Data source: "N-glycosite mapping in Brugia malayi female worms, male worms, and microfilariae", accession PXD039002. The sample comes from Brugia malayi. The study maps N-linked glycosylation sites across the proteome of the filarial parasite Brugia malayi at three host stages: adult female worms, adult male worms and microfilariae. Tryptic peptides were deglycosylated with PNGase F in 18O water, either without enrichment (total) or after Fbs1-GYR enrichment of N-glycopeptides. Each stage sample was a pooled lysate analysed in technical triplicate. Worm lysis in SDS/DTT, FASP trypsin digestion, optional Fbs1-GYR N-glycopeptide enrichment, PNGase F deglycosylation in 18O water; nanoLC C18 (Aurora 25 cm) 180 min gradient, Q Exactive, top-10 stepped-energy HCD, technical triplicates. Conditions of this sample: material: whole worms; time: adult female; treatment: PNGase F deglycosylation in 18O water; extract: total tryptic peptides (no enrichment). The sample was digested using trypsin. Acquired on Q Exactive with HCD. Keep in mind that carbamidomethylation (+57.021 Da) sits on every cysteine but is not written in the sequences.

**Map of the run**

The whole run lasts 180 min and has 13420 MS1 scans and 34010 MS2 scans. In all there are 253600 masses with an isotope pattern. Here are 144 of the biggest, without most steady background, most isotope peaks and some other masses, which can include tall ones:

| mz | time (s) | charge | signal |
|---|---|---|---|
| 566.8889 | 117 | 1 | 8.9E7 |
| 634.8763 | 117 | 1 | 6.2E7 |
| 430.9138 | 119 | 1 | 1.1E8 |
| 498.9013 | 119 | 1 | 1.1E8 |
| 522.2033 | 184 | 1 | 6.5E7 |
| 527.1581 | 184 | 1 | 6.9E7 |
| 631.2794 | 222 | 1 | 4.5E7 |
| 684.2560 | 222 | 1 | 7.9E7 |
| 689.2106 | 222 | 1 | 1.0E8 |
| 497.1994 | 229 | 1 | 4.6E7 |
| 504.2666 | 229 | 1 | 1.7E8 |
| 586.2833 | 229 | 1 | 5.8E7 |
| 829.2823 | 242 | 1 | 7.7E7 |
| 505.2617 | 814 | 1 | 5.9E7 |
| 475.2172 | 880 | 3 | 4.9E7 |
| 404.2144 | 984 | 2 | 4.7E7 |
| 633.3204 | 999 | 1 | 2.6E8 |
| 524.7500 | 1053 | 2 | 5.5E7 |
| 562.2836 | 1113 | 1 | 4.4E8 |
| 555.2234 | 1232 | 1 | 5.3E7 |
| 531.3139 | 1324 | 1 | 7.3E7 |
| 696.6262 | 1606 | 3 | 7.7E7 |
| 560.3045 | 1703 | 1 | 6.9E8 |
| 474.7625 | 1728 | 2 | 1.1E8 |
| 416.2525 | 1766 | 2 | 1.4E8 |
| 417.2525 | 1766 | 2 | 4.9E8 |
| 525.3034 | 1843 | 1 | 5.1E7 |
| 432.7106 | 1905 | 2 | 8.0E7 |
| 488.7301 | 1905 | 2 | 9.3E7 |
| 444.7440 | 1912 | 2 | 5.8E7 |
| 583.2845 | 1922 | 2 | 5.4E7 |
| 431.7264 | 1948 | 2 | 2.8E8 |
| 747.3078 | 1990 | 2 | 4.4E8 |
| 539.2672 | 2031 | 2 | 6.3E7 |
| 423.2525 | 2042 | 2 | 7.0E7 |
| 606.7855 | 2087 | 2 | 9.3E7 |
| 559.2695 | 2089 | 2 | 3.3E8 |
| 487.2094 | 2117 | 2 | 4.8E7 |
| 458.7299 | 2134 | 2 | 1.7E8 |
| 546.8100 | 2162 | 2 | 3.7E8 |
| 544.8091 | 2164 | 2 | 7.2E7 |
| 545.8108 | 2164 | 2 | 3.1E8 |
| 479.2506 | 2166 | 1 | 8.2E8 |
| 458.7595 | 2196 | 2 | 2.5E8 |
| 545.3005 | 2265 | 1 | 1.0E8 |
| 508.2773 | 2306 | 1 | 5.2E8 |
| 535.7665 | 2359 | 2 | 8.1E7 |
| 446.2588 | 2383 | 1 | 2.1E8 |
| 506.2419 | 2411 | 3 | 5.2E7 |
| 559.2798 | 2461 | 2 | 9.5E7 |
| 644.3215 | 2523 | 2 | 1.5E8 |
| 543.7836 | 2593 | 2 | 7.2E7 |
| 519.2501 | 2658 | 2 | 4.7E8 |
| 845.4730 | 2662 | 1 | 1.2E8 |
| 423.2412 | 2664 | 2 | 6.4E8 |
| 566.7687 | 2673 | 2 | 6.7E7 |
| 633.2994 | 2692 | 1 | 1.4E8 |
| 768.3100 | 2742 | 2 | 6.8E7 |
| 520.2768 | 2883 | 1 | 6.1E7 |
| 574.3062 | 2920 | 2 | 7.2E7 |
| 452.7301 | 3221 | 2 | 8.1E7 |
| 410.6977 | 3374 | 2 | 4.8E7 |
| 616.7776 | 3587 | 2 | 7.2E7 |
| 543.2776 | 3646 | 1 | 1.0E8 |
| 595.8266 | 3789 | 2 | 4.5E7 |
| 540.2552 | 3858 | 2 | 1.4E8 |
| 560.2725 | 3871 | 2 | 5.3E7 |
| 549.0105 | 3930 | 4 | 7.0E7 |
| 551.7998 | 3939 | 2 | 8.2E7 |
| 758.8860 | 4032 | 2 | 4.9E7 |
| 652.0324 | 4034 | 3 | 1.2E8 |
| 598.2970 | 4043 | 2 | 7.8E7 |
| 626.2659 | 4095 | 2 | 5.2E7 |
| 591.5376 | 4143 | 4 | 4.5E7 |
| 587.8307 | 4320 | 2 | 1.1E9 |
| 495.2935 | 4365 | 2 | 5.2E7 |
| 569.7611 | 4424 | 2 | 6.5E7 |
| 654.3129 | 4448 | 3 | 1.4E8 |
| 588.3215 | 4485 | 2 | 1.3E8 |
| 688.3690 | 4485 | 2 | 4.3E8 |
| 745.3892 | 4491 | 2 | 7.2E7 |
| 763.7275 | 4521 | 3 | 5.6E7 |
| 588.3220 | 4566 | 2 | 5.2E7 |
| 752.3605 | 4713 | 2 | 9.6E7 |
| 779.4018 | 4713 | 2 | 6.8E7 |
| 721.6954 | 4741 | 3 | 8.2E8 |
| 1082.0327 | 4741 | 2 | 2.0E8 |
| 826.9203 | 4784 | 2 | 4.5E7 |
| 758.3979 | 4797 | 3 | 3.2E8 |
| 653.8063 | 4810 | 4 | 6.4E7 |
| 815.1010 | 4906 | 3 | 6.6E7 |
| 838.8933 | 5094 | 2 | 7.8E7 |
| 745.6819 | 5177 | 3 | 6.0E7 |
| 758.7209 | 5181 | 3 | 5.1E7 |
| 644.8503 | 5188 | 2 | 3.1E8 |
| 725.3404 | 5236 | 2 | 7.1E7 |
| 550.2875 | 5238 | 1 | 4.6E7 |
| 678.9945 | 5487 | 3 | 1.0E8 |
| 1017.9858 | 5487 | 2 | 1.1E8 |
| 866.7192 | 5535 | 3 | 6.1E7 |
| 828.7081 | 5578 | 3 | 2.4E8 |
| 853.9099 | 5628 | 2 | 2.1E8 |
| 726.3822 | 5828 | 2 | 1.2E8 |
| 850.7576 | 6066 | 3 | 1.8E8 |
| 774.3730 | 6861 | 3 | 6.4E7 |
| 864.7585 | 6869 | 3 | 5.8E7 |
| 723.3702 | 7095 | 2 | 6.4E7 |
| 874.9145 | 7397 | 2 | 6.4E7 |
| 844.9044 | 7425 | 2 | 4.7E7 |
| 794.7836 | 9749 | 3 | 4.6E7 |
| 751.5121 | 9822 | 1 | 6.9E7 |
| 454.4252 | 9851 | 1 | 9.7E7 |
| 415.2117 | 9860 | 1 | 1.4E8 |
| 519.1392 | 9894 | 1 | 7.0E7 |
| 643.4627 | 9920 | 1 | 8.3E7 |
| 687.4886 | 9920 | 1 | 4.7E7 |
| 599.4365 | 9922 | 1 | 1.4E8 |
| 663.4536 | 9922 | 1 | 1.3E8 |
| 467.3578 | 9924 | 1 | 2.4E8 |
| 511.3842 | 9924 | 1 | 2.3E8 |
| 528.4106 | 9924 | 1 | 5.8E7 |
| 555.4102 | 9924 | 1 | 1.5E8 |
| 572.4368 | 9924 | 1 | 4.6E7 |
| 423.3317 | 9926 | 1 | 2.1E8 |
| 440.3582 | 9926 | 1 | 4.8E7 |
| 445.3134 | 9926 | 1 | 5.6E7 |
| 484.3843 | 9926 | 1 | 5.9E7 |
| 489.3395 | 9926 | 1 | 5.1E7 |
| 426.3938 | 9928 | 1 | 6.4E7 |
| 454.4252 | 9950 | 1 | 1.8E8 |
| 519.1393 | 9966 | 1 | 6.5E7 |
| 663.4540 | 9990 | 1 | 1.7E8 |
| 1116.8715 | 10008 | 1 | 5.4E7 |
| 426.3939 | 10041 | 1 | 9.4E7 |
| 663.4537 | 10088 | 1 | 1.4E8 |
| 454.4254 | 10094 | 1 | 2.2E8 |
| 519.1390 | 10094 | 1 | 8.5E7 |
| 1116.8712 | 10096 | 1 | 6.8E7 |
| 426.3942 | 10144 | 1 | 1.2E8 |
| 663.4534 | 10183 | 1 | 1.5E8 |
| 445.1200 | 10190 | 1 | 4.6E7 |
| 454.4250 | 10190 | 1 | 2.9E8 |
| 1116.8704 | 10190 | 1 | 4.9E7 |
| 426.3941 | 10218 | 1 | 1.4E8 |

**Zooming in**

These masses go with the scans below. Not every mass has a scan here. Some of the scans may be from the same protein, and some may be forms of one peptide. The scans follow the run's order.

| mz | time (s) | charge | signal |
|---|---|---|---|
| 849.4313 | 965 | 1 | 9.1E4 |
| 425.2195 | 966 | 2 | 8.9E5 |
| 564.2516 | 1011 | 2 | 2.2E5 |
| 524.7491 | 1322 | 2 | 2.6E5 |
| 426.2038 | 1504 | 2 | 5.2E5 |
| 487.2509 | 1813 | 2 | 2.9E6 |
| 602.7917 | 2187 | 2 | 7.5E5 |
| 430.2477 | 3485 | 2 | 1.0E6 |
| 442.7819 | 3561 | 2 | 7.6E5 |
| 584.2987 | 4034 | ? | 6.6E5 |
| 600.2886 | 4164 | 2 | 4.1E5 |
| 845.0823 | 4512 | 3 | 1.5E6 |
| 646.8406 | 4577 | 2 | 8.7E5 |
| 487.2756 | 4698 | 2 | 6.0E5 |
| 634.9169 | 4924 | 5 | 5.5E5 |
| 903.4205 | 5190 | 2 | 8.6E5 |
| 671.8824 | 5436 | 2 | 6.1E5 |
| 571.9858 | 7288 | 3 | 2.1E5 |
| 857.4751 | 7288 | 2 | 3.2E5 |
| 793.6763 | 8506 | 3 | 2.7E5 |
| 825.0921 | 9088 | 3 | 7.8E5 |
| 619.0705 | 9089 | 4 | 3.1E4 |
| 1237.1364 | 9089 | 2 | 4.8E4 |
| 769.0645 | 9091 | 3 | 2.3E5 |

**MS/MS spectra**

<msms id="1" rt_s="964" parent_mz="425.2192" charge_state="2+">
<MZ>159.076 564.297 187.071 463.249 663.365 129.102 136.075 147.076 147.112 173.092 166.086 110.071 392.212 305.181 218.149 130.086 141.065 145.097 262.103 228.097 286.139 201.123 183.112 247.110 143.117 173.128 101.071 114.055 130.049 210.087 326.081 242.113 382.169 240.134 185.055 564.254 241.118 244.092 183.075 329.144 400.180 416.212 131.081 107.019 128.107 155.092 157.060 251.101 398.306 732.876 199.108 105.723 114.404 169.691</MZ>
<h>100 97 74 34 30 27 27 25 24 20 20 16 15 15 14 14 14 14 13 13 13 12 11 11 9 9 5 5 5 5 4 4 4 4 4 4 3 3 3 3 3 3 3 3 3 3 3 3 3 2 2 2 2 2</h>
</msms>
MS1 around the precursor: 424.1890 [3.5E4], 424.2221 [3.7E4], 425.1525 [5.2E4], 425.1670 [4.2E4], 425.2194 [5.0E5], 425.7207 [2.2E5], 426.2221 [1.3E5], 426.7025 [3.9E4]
Assigned peaks:
147.112  y1
218.149  y2
305.181  y3
392.212  y4
463.249  y5
564.297  y6
663.365  y7
187.071  b2
286.139  b3
129.102  y1-H2O
130.086  y1-NH3
201.123  y2-NH3
159.076  a2
416.212  precursor-H2O^2
145.097  int. TA-CO
173.092  int. TA
Peptide: DAVTASSAK, probability 99%
From: Large ribosomal subunit protein P2 (bma-rla-2, A0A0K0JQB1)

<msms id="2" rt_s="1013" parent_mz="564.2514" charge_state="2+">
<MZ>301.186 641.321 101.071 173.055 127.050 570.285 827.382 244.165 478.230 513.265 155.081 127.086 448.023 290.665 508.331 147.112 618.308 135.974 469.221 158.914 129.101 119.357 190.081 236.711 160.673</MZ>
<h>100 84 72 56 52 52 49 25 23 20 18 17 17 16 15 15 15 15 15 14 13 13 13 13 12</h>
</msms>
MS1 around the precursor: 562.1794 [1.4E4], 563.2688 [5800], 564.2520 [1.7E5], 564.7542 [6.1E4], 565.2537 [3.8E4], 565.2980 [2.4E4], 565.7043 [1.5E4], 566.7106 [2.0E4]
Assigned peaks:
147.112  y1
244.165  y2
301.186  y3
513.265  y5
570.285  y6
641.321  y7
827.382  y9
478.230  y10^2
173.055  b2
129.101  y1-H2O
469.221  y10-H2O^2
127.086  int. GP-CO
155.081  int. GP
101.071  Imm-Q
Peptide: GDQGEAGPDGPK, probability 99%
From: Bm11071 (bma-col-181, A0A0K0IQI8)

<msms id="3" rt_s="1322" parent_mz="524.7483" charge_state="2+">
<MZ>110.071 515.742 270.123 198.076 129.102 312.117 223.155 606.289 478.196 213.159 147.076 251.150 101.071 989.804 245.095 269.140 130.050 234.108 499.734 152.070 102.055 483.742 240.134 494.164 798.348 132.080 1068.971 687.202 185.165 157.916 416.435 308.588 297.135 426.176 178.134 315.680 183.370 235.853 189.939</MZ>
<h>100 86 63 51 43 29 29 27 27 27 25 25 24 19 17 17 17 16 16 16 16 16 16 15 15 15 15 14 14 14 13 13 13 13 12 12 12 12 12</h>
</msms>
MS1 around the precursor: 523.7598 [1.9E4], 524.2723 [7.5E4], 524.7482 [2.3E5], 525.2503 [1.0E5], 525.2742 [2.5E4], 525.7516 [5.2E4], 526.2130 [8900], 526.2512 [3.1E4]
Assigned peaks: no assignments
Peptide: unassigned

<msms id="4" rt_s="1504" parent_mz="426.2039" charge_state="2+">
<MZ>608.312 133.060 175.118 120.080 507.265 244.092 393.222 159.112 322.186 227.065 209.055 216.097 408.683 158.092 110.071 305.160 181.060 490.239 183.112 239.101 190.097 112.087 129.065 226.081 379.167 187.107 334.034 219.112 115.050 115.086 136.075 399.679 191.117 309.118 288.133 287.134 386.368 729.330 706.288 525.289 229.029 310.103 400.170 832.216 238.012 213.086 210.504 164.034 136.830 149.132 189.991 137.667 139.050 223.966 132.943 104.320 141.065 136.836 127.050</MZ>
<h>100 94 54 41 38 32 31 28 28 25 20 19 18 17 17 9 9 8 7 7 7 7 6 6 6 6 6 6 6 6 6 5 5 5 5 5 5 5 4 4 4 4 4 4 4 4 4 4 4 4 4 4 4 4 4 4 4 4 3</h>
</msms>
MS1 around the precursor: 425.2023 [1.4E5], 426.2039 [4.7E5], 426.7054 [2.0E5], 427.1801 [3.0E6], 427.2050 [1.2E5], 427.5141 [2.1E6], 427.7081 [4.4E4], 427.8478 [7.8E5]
Assigned peaks:
175.118  y1
322.186  y2
393.222  y3
507.265  y4
608.312  y5
244.092  b2
158.092  y1-NH3
305.160  y2-NH3
490.239  y4-NH3
226.081  b2-H2O
227.065  b2-NH3
216.097  a2
191.117  int. AF-CO
219.112  int. AF
287.134  int. TNA
112.087  Imm-R-NH3
120.080  Imm-F
Peptide: DQTNAFR, probability 99%
From: Thioredoxin domain-containing protein 17 (Bm9224, A0A5S6PX52)

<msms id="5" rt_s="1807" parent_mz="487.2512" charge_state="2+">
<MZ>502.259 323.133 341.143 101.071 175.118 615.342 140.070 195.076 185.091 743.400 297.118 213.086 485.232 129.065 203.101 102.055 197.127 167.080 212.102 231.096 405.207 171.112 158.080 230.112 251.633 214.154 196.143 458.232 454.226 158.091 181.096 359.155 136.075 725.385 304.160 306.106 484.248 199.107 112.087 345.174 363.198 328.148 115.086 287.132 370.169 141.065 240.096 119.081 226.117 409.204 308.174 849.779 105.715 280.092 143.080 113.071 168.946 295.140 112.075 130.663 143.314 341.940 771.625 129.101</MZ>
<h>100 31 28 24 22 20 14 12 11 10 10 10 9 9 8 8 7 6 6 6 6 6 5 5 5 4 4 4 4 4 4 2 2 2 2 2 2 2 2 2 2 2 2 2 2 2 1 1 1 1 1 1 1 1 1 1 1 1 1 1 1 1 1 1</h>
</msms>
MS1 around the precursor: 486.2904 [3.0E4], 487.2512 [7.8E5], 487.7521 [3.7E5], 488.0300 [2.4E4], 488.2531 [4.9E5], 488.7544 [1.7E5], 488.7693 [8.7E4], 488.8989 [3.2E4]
Assigned peaks:
175.118  y1
304.160  y2
405.207  y3
502.259  y4
251.633  y4^2
615.342  y5
308.174  y5^2
743.400  y6
231.096  b2
359.155  b3
158.091  y1-NH3
287.132  y2-NH3
484.248  y4-H2O
485.232  y4-NH3
725.385  y6-H2O
363.198  y6-H2O^2
213.086  b2-H2O
341.143  b3-H2O
454.226  b4-H2O
102.055  a1
203.101  a2
171.112  int. PT-CO
181.096  int. PT-H2O
199.107  int. PT
212.102  int. TQ-H2O
230.112  int. TQ
328.148  int. PTE
101.071  Imm-Q
112.087  Imm-R-NH3
Peptide: ETQLPTER, probability 99%
From: Bm11071 (bma-col-181, A0A0K0IQI8)

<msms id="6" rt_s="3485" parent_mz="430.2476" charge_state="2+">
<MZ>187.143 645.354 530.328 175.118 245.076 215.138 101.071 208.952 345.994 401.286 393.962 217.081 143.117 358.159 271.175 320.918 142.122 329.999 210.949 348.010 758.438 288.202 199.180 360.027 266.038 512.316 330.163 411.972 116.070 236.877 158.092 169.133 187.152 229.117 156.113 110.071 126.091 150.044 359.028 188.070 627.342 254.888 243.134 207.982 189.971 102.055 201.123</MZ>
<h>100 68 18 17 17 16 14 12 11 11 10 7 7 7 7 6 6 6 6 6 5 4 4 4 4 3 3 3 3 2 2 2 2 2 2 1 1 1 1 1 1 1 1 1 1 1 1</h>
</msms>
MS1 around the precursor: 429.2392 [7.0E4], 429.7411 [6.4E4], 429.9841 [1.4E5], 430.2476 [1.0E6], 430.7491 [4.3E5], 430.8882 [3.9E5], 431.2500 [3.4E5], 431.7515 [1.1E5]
Assigned peaks:
175.118  y1
288.202  y2
401.286  y3
530.328  y4
645.354  y5
758.438  y6
215.138  b2
330.163  b3
158.092  y1-NH3
271.175  y2-NH3
512.316  y4-H2O
627.342  y5-H2O
187.143  a2
201.123  int. LD-CO
217.081  int. DE-CO
229.117  int. LD
243.134  int. EL
245.076  int. DE
358.159  int. LDE
102.055  Imm-E
Peptide: TLDELIR, probability 95%
From: Large ribosomal subunit protein P2 (bma-rla-2, A0A0K0JQB1)

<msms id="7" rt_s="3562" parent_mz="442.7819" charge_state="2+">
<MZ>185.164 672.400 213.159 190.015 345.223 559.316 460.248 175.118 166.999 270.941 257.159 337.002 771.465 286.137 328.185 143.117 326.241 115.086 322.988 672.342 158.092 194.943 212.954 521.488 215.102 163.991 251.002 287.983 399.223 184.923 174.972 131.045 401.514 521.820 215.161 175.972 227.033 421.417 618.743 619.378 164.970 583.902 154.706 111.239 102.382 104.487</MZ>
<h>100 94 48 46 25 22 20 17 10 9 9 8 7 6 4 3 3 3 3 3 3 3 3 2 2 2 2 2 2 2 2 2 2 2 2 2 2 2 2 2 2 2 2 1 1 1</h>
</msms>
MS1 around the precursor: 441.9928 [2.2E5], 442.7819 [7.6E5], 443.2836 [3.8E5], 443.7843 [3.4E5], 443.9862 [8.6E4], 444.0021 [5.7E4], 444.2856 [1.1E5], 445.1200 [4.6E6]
Assigned peaks:
175.118  y1
345.223  y3
460.248  y4
559.316  y5
672.400  y6
771.465  y7
213.159  b2
326.241  b3
158.092  y1-NH3
257.159  y2-NH3
185.164  a2
215.102  int. VD
286.137  int. VDA
328.185  int. LVD
399.223  int. LVDA
Peptide: IVLVDAVR, probability 99%
From: acetyl-CoA C-acyltransferase (Bm1745, A0A0H5SPD2)

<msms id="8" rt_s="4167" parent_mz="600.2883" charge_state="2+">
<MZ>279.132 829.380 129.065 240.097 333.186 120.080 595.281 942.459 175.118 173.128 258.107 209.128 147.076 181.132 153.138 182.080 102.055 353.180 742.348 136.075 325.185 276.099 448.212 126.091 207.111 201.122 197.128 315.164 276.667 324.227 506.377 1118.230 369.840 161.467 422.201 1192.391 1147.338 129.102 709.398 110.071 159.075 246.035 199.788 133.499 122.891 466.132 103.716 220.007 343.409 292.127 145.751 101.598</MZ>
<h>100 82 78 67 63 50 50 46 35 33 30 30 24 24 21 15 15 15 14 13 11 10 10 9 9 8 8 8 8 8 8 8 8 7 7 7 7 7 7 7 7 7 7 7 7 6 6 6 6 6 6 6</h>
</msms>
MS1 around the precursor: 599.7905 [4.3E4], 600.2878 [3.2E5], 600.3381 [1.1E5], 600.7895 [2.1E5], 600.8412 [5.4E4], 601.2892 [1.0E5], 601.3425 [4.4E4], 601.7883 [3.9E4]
Assigned peaks:
175.118  y1
333.186  y3
448.212  y4
595.281  y5
742.348  y6
829.380  y7
942.459  y8
258.107  b2
240.097  b2-H2O
353.180  b3-H2O
102.055  a1
159.075  int. GT
173.128  int. LS-CO
201.122  int. LS
120.080  Imm-F
Peptide: EQLSFFDGTR, probability 99%
From: BMA-TAG-131 (Bma-tag-131, A0A0H5S9P0)

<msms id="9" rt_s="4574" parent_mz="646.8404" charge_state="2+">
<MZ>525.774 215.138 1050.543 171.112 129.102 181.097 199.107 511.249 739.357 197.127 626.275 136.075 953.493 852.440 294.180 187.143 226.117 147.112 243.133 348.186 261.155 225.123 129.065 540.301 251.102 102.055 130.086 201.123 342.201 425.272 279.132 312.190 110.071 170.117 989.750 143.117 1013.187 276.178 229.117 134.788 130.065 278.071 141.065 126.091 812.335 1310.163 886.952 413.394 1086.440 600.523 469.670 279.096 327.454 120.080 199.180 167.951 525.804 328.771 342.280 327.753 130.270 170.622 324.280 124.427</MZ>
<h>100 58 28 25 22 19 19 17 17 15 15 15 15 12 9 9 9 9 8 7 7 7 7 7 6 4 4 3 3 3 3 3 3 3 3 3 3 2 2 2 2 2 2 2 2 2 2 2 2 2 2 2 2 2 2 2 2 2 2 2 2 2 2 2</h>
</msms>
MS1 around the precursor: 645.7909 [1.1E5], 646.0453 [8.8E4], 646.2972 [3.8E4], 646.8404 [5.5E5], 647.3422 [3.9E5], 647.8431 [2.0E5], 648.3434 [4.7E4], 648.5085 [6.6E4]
Assigned peaks:
147.112  y1
261.155  y2
348.186  y3
511.249  y4
626.275  y5
739.357  y6
852.440  y7
953.493  y8
1050.543  y9
525.774  y9^2
243.133  b2
129.102  y1-H2O
130.086  y1-NH3
225.123  b2-H2O
102.055  a1
215.138  a2
312.190  a3
171.112  int. PT-CO
181.097  int. PT-H2O
199.107  int. PT
201.123  int. LD-CO
229.117  int. LD
251.102  int. YS
279.096  int. DY
342.201  int. LLD
425.272  int. IPTL
540.301  int. PTLLD
136.075  Imm-Y
Peptide: EIPTLLDYSNK, probability 99%
From: Thioredoxin domain-containing protein 17 (Bm9224, A0A5S6PX52)

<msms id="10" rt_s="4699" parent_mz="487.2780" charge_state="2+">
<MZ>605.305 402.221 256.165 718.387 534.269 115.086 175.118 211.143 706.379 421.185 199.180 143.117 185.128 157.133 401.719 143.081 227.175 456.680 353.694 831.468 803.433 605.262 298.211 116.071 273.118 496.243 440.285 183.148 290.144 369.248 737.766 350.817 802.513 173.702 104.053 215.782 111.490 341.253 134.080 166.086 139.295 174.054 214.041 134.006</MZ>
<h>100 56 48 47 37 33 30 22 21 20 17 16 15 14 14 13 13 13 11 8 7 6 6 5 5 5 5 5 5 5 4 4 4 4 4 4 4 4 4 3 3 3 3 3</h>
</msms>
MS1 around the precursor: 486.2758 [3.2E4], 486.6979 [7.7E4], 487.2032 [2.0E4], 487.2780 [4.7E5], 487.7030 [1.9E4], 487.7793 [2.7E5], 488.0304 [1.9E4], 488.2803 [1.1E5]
Assigned peaks:
175.118  y1
290.144  y2
421.185  y3
534.269  y4
605.305  y5
718.387  y6
831.468  y7
143.081  b2
256.165  b3
369.248  b4
440.285  b5
273.118  y2-NH3
115.086  a2
341.253  a4
157.133  int. AL-CO
185.128  int. AL
199.180  int. LL-CO
227.175  int. LL
298.211  int. ALL
104.053  Imm-M
Peptide: AALLALMDR, probability 99%
From: acetyl-CoA C-acyltransferase (Bm1745, A0A0H5SPD2)

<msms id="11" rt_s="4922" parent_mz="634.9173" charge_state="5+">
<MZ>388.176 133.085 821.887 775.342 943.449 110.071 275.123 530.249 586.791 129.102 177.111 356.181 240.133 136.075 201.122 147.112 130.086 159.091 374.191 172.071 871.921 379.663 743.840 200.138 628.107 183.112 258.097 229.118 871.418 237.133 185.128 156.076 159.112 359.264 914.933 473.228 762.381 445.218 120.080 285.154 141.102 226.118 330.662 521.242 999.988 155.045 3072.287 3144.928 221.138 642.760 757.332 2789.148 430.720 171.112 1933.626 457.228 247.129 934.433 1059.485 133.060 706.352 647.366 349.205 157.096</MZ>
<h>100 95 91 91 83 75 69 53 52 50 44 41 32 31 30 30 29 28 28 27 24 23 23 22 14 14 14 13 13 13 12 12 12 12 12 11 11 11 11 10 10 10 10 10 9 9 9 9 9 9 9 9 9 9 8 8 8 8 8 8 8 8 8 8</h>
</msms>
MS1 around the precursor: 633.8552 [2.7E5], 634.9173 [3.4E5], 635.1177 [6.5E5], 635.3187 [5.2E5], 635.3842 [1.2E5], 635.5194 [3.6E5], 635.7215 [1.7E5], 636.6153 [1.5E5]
Assigned peaks:
147.112  y1
359.264  y3
743.840  y12^2
821.887  y14^2
871.418  y15^2
914.933  y16^2
943.449  y17^2
999.988  y18^2
275.123  b2
374.191  b3
330.662  b6^2
775.342  b7
388.176  b7^2
473.228  b9^2
1059.485  b10
530.249  b10^2
586.791  b11^2
129.102  y1-H2O
130.086  y1-NH3
934.433  y17-H2O^2
356.181  b3-H2O
457.228  b4-H2O
229.118  b4-H2O^2
757.332  b7-H2O
379.663  b7-NH3^2
521.242  b10-H2O^2
706.352  b14-H2O^2
247.129  a2
157.096  int. VG
171.112  int. IG
172.071  int. GN
183.112  int. VT-H2O
201.122  int. VT
237.133  int. HV
285.154  int. IGN
110.071  Imm-H
871.921  y15^2 M+1
Peptide: HHVTANDIGNILGSVGVDCEHDKVEDVIK, probability 99%
From: Large ribosomal subunit protein P2 (bma-rla-2, A0A0K0JQB1)

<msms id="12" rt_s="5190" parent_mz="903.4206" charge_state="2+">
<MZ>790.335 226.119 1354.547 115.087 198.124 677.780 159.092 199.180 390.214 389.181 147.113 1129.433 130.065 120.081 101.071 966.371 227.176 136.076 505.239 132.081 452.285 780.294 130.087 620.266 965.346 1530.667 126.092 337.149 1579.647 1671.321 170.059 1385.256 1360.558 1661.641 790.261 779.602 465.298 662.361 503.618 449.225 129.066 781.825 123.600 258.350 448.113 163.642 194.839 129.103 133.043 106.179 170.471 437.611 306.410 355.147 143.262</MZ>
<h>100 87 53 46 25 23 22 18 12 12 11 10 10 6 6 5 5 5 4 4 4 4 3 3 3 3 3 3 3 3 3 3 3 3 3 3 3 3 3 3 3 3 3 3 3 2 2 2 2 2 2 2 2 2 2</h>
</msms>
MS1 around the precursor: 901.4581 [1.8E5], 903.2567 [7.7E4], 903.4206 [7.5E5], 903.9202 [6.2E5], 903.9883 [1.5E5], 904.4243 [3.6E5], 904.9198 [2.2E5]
Assigned peaks: no assignments
Peptide: no confident match

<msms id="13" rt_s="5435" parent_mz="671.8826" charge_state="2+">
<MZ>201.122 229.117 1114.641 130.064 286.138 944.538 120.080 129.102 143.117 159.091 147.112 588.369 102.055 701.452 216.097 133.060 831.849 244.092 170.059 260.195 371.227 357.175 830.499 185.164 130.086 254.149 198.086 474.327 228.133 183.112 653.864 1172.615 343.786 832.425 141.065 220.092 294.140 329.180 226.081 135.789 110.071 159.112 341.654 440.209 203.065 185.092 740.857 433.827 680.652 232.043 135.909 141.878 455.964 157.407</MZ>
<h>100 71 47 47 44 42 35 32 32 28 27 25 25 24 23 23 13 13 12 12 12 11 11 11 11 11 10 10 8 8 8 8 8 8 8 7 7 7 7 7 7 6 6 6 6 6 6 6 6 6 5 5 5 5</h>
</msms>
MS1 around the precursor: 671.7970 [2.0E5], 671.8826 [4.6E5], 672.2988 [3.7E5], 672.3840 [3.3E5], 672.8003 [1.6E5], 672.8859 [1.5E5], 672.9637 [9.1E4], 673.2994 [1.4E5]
Assigned peaks:
147.112  y1
260.195  y2
474.327  y4
588.369  y5
701.452  y6
830.499  y7
944.538  y8
1114.641  y10
229.117  b2
286.138  b3
129.102  y1-H2O
130.086  y1-NH3
201.122  a2
198.086  int. NT-H2O
216.097  int. NT
226.081  int. NE-H2O
228.133  int. LN
244.092  int. NE
329.180  int. LNT
357.175  int. LNE
102.055  Imm-E
Peptide: VEGLNELNTLLK, probability 99%
From: Thioredoxin domain-containing protein 17 (Bm9224, A0A5S6PX52)

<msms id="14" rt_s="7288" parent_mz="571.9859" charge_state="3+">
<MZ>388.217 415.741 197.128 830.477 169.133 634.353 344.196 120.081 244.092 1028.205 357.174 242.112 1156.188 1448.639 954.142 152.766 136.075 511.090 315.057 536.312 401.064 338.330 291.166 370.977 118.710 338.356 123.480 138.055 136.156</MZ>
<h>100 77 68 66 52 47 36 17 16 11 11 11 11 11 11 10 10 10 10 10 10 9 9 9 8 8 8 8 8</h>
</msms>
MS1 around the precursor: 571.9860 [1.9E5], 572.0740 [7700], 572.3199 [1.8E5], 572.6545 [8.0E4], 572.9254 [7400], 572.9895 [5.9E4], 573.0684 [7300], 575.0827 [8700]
Assigned peaks:
291.166  y3
388.217  y4
634.353  y6
830.477  y8
415.741  y8^2
244.092  b2
357.174  b3
169.133  int. VP-CO
197.128  int. VP
242.112  int. PGS
344.196  int. PVF
120.081  Imm-F
Peptide: ENLLSDIVPVFVPGSK, probability 90%
From: acetyl-CoA C-acyltransferase (Bm1745, A0A0H5SPD2)

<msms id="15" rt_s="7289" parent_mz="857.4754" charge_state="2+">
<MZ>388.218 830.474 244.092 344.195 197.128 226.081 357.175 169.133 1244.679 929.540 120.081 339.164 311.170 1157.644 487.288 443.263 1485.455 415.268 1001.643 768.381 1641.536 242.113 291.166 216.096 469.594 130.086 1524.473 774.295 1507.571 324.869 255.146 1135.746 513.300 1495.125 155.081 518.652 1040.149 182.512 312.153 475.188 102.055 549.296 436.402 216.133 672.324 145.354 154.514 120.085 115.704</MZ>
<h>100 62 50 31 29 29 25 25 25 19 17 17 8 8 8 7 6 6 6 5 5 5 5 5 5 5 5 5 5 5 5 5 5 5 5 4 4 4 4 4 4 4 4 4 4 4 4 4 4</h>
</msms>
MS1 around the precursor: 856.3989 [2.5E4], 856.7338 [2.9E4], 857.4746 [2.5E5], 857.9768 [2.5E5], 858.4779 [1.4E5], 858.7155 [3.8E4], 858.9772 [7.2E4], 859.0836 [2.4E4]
Same neutral mass as scan 14, in a different charge state and at about the same time. Recurring here: that scan's b2, b3, y3, y4 and y8.
Assigned peaks:
291.166  y3
388.218  y4
487.288  y5
830.474  y8
929.540  y9
1157.644  y11
1244.679  y12
244.092  b2
357.175  b3
672.324  b6
130.086  y1-NH3
216.133  y2-H2O
513.300  y10-NH3^2
226.081  b2-H2O
339.164  b3-H2O
768.381  b7-NH3
102.055  a1
216.096  a2
155.081  int. PG
169.133  int. VP-CO
197.128  int. VP
242.113  int. PGS
344.195  int. PVF
443.263  int. VPVF
120.081  Imm-F
Peptide: ENLLSDIVPVFVPGSK, probability 99%
From: acetyl-CoA C-acyltransferase (Bm1745, A0A0H5SPD2)

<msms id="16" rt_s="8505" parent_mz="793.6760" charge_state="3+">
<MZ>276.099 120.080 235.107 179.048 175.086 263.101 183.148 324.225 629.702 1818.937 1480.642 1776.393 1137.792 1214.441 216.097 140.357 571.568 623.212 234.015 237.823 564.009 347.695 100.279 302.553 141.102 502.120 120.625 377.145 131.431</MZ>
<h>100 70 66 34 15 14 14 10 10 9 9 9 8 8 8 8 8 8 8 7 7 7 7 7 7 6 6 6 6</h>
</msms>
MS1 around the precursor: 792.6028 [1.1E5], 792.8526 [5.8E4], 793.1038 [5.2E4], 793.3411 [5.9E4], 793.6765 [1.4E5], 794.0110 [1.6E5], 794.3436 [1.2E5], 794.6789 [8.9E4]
Assigned peaks: no assignments
Peptide: none found

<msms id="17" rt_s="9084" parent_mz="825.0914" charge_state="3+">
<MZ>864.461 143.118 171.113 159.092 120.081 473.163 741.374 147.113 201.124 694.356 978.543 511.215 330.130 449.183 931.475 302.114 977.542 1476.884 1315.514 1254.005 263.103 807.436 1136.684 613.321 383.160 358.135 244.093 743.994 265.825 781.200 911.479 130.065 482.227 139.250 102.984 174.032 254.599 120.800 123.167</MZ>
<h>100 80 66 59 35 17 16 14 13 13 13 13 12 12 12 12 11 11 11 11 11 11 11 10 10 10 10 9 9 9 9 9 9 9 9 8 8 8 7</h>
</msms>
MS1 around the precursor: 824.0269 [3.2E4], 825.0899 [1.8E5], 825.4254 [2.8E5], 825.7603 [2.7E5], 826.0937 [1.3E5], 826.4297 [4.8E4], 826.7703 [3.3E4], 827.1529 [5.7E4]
Assigned peaks:
147.113  y1
694.356  y5
807.436  y6
864.461  y7
977.542  y8
171.113  b2
613.321  b6
741.374  b7
911.479  b9
482.227  b5-H2O
143.118  a2
244.093  int. DQ
263.103  int. FD
302.114  int. DW
330.130  int. VDD
358.135  int. NDQ
449.183  int. FDW
473.163  int. NDQD
120.081  Imm-F
159.092  Imm-W
978.543  y8 M+1
Peptide: GLVDDIQGLNDQDLLGIFDWVK, probability 90%
From: BMA-TAG-131 (Bma-tag-131, A0A0H5S9P0)

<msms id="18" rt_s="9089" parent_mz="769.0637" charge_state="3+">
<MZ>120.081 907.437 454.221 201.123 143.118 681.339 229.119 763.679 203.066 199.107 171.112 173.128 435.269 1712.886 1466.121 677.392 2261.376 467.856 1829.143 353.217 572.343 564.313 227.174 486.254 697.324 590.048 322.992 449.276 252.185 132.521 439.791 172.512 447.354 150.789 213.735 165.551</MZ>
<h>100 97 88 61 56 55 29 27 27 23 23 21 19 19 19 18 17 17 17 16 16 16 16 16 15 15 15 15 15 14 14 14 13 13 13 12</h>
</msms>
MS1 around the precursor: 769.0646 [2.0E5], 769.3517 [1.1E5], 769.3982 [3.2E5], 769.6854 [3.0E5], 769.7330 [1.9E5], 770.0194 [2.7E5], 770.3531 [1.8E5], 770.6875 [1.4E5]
Assigned peaks:
681.339  y7
907.437  y9
454.221  y9^2
697.324  y14^2
171.112  b2
486.254  b5
143.118  a2
Peptide: GLLDSLLSLISDGNPETSASSTK, probability 60%
From: BMA-TAG-131 (Bma-tag-131, A0A0H5S9P0), if the peptide is right

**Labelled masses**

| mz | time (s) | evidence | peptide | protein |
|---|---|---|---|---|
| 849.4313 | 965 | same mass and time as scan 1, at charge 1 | DAVTASSAK | bma-rla-2 |
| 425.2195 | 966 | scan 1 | DAVTASSAK | bma-rla-2 |
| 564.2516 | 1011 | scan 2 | GDQGEAGPDGPK | bma-col-181 |
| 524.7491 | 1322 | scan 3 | unknown | - |
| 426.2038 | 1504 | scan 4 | DQTNAFR | Thioredoxin domain-containing protein 17 (A0A5S6PX52) |
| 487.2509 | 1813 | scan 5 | ETQLPTER | bma-col-181 |
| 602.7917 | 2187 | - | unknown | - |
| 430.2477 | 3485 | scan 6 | TLDELIR | bma-rla-2 |
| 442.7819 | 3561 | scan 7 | IVLVDAVR | acetyl-CoA C-acyltransferase (A0A0H5SPD2) |
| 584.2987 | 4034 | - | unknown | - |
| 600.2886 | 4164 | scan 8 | EQLSFFDGTR | Bma-tag-131 |
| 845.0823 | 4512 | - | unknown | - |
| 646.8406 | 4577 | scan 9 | EIPTLLDYSNK | Thioredoxin domain-containing protein 17 (A0A5S6PX52) |
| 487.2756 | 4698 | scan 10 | AALLALMDR | acetyl-CoA C-acyltransferase (A0A0H5SPD2) |
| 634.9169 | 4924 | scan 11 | HHVTANDIGNILGSVGVDCEHDKVEDVIK | bma-rla-2 |
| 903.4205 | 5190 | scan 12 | unknown | - |
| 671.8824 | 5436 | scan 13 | VEGLNELNTLLK | Thioredoxin domain-containing protein 17 (A0A5S6PX52) |
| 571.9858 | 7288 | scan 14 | ENLLSDIVPVFVPGSK | acetyl-CoA C-acyltransferase (A0A0H5SPD2) |
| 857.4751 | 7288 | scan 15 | ENLLSDIVPVFVPGSK | acetyl-CoA C-acyltransferase (A0A0H5SPD2) |
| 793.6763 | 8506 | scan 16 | unknown | - |
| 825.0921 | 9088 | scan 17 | GLVDDIQGLNDQDLLGIFDWVK | Bma-tag-131 |
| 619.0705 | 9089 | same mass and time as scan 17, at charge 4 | GLVDDIQGLNDQDLLGIFDWVK | Bma-tag-131 |
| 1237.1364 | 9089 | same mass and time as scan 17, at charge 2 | GLVDDIQGLNDQDLLGIFDWVK | Bma-tag-131 |
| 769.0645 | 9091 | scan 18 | GLLDSLLSLISDGNPETSASSTK (uncertain) | Bma-tag-131, if the peptide is right |

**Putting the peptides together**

- Scans 1, 6 and 11: 3 peptides of Large ribosomal subunit protein P2 (bma-rla-2, A0A0K0JQB1). These scans cover residues 16-44, 50-56 and 89-97 of its 118 residues.
- Scans 2 and 5: 2 peptides of Bm11071 (bma-col-181, A0A0K0IQI8). These scans cover residues 132-139 and 263-274 of its 289 residues.
- Scans 4, 9 and 13: 3 peptides of Thioredoxin domain-containing protein 17 (Bm9224, A0A5S6PX52). These scans cover residues 8-19, 82-88 and 97-107 of its 129 residues.
- Scans 7, 10, 14 and 15: 3 peptides of acetyl-CoA C-acyltransferase (Bm1745, A0A0H5SPD2). These scans cover residues 96-103, 124-132 and 300-315 of its 518 residues.
- Scans 8 and 17: 2 peptides of BMA-TAG-131 (Bma-tag-131, A0A0H5S9P0). These scans cover residues 148-157 and 207-228 of its 372 residues. Scan 18 may belong here too.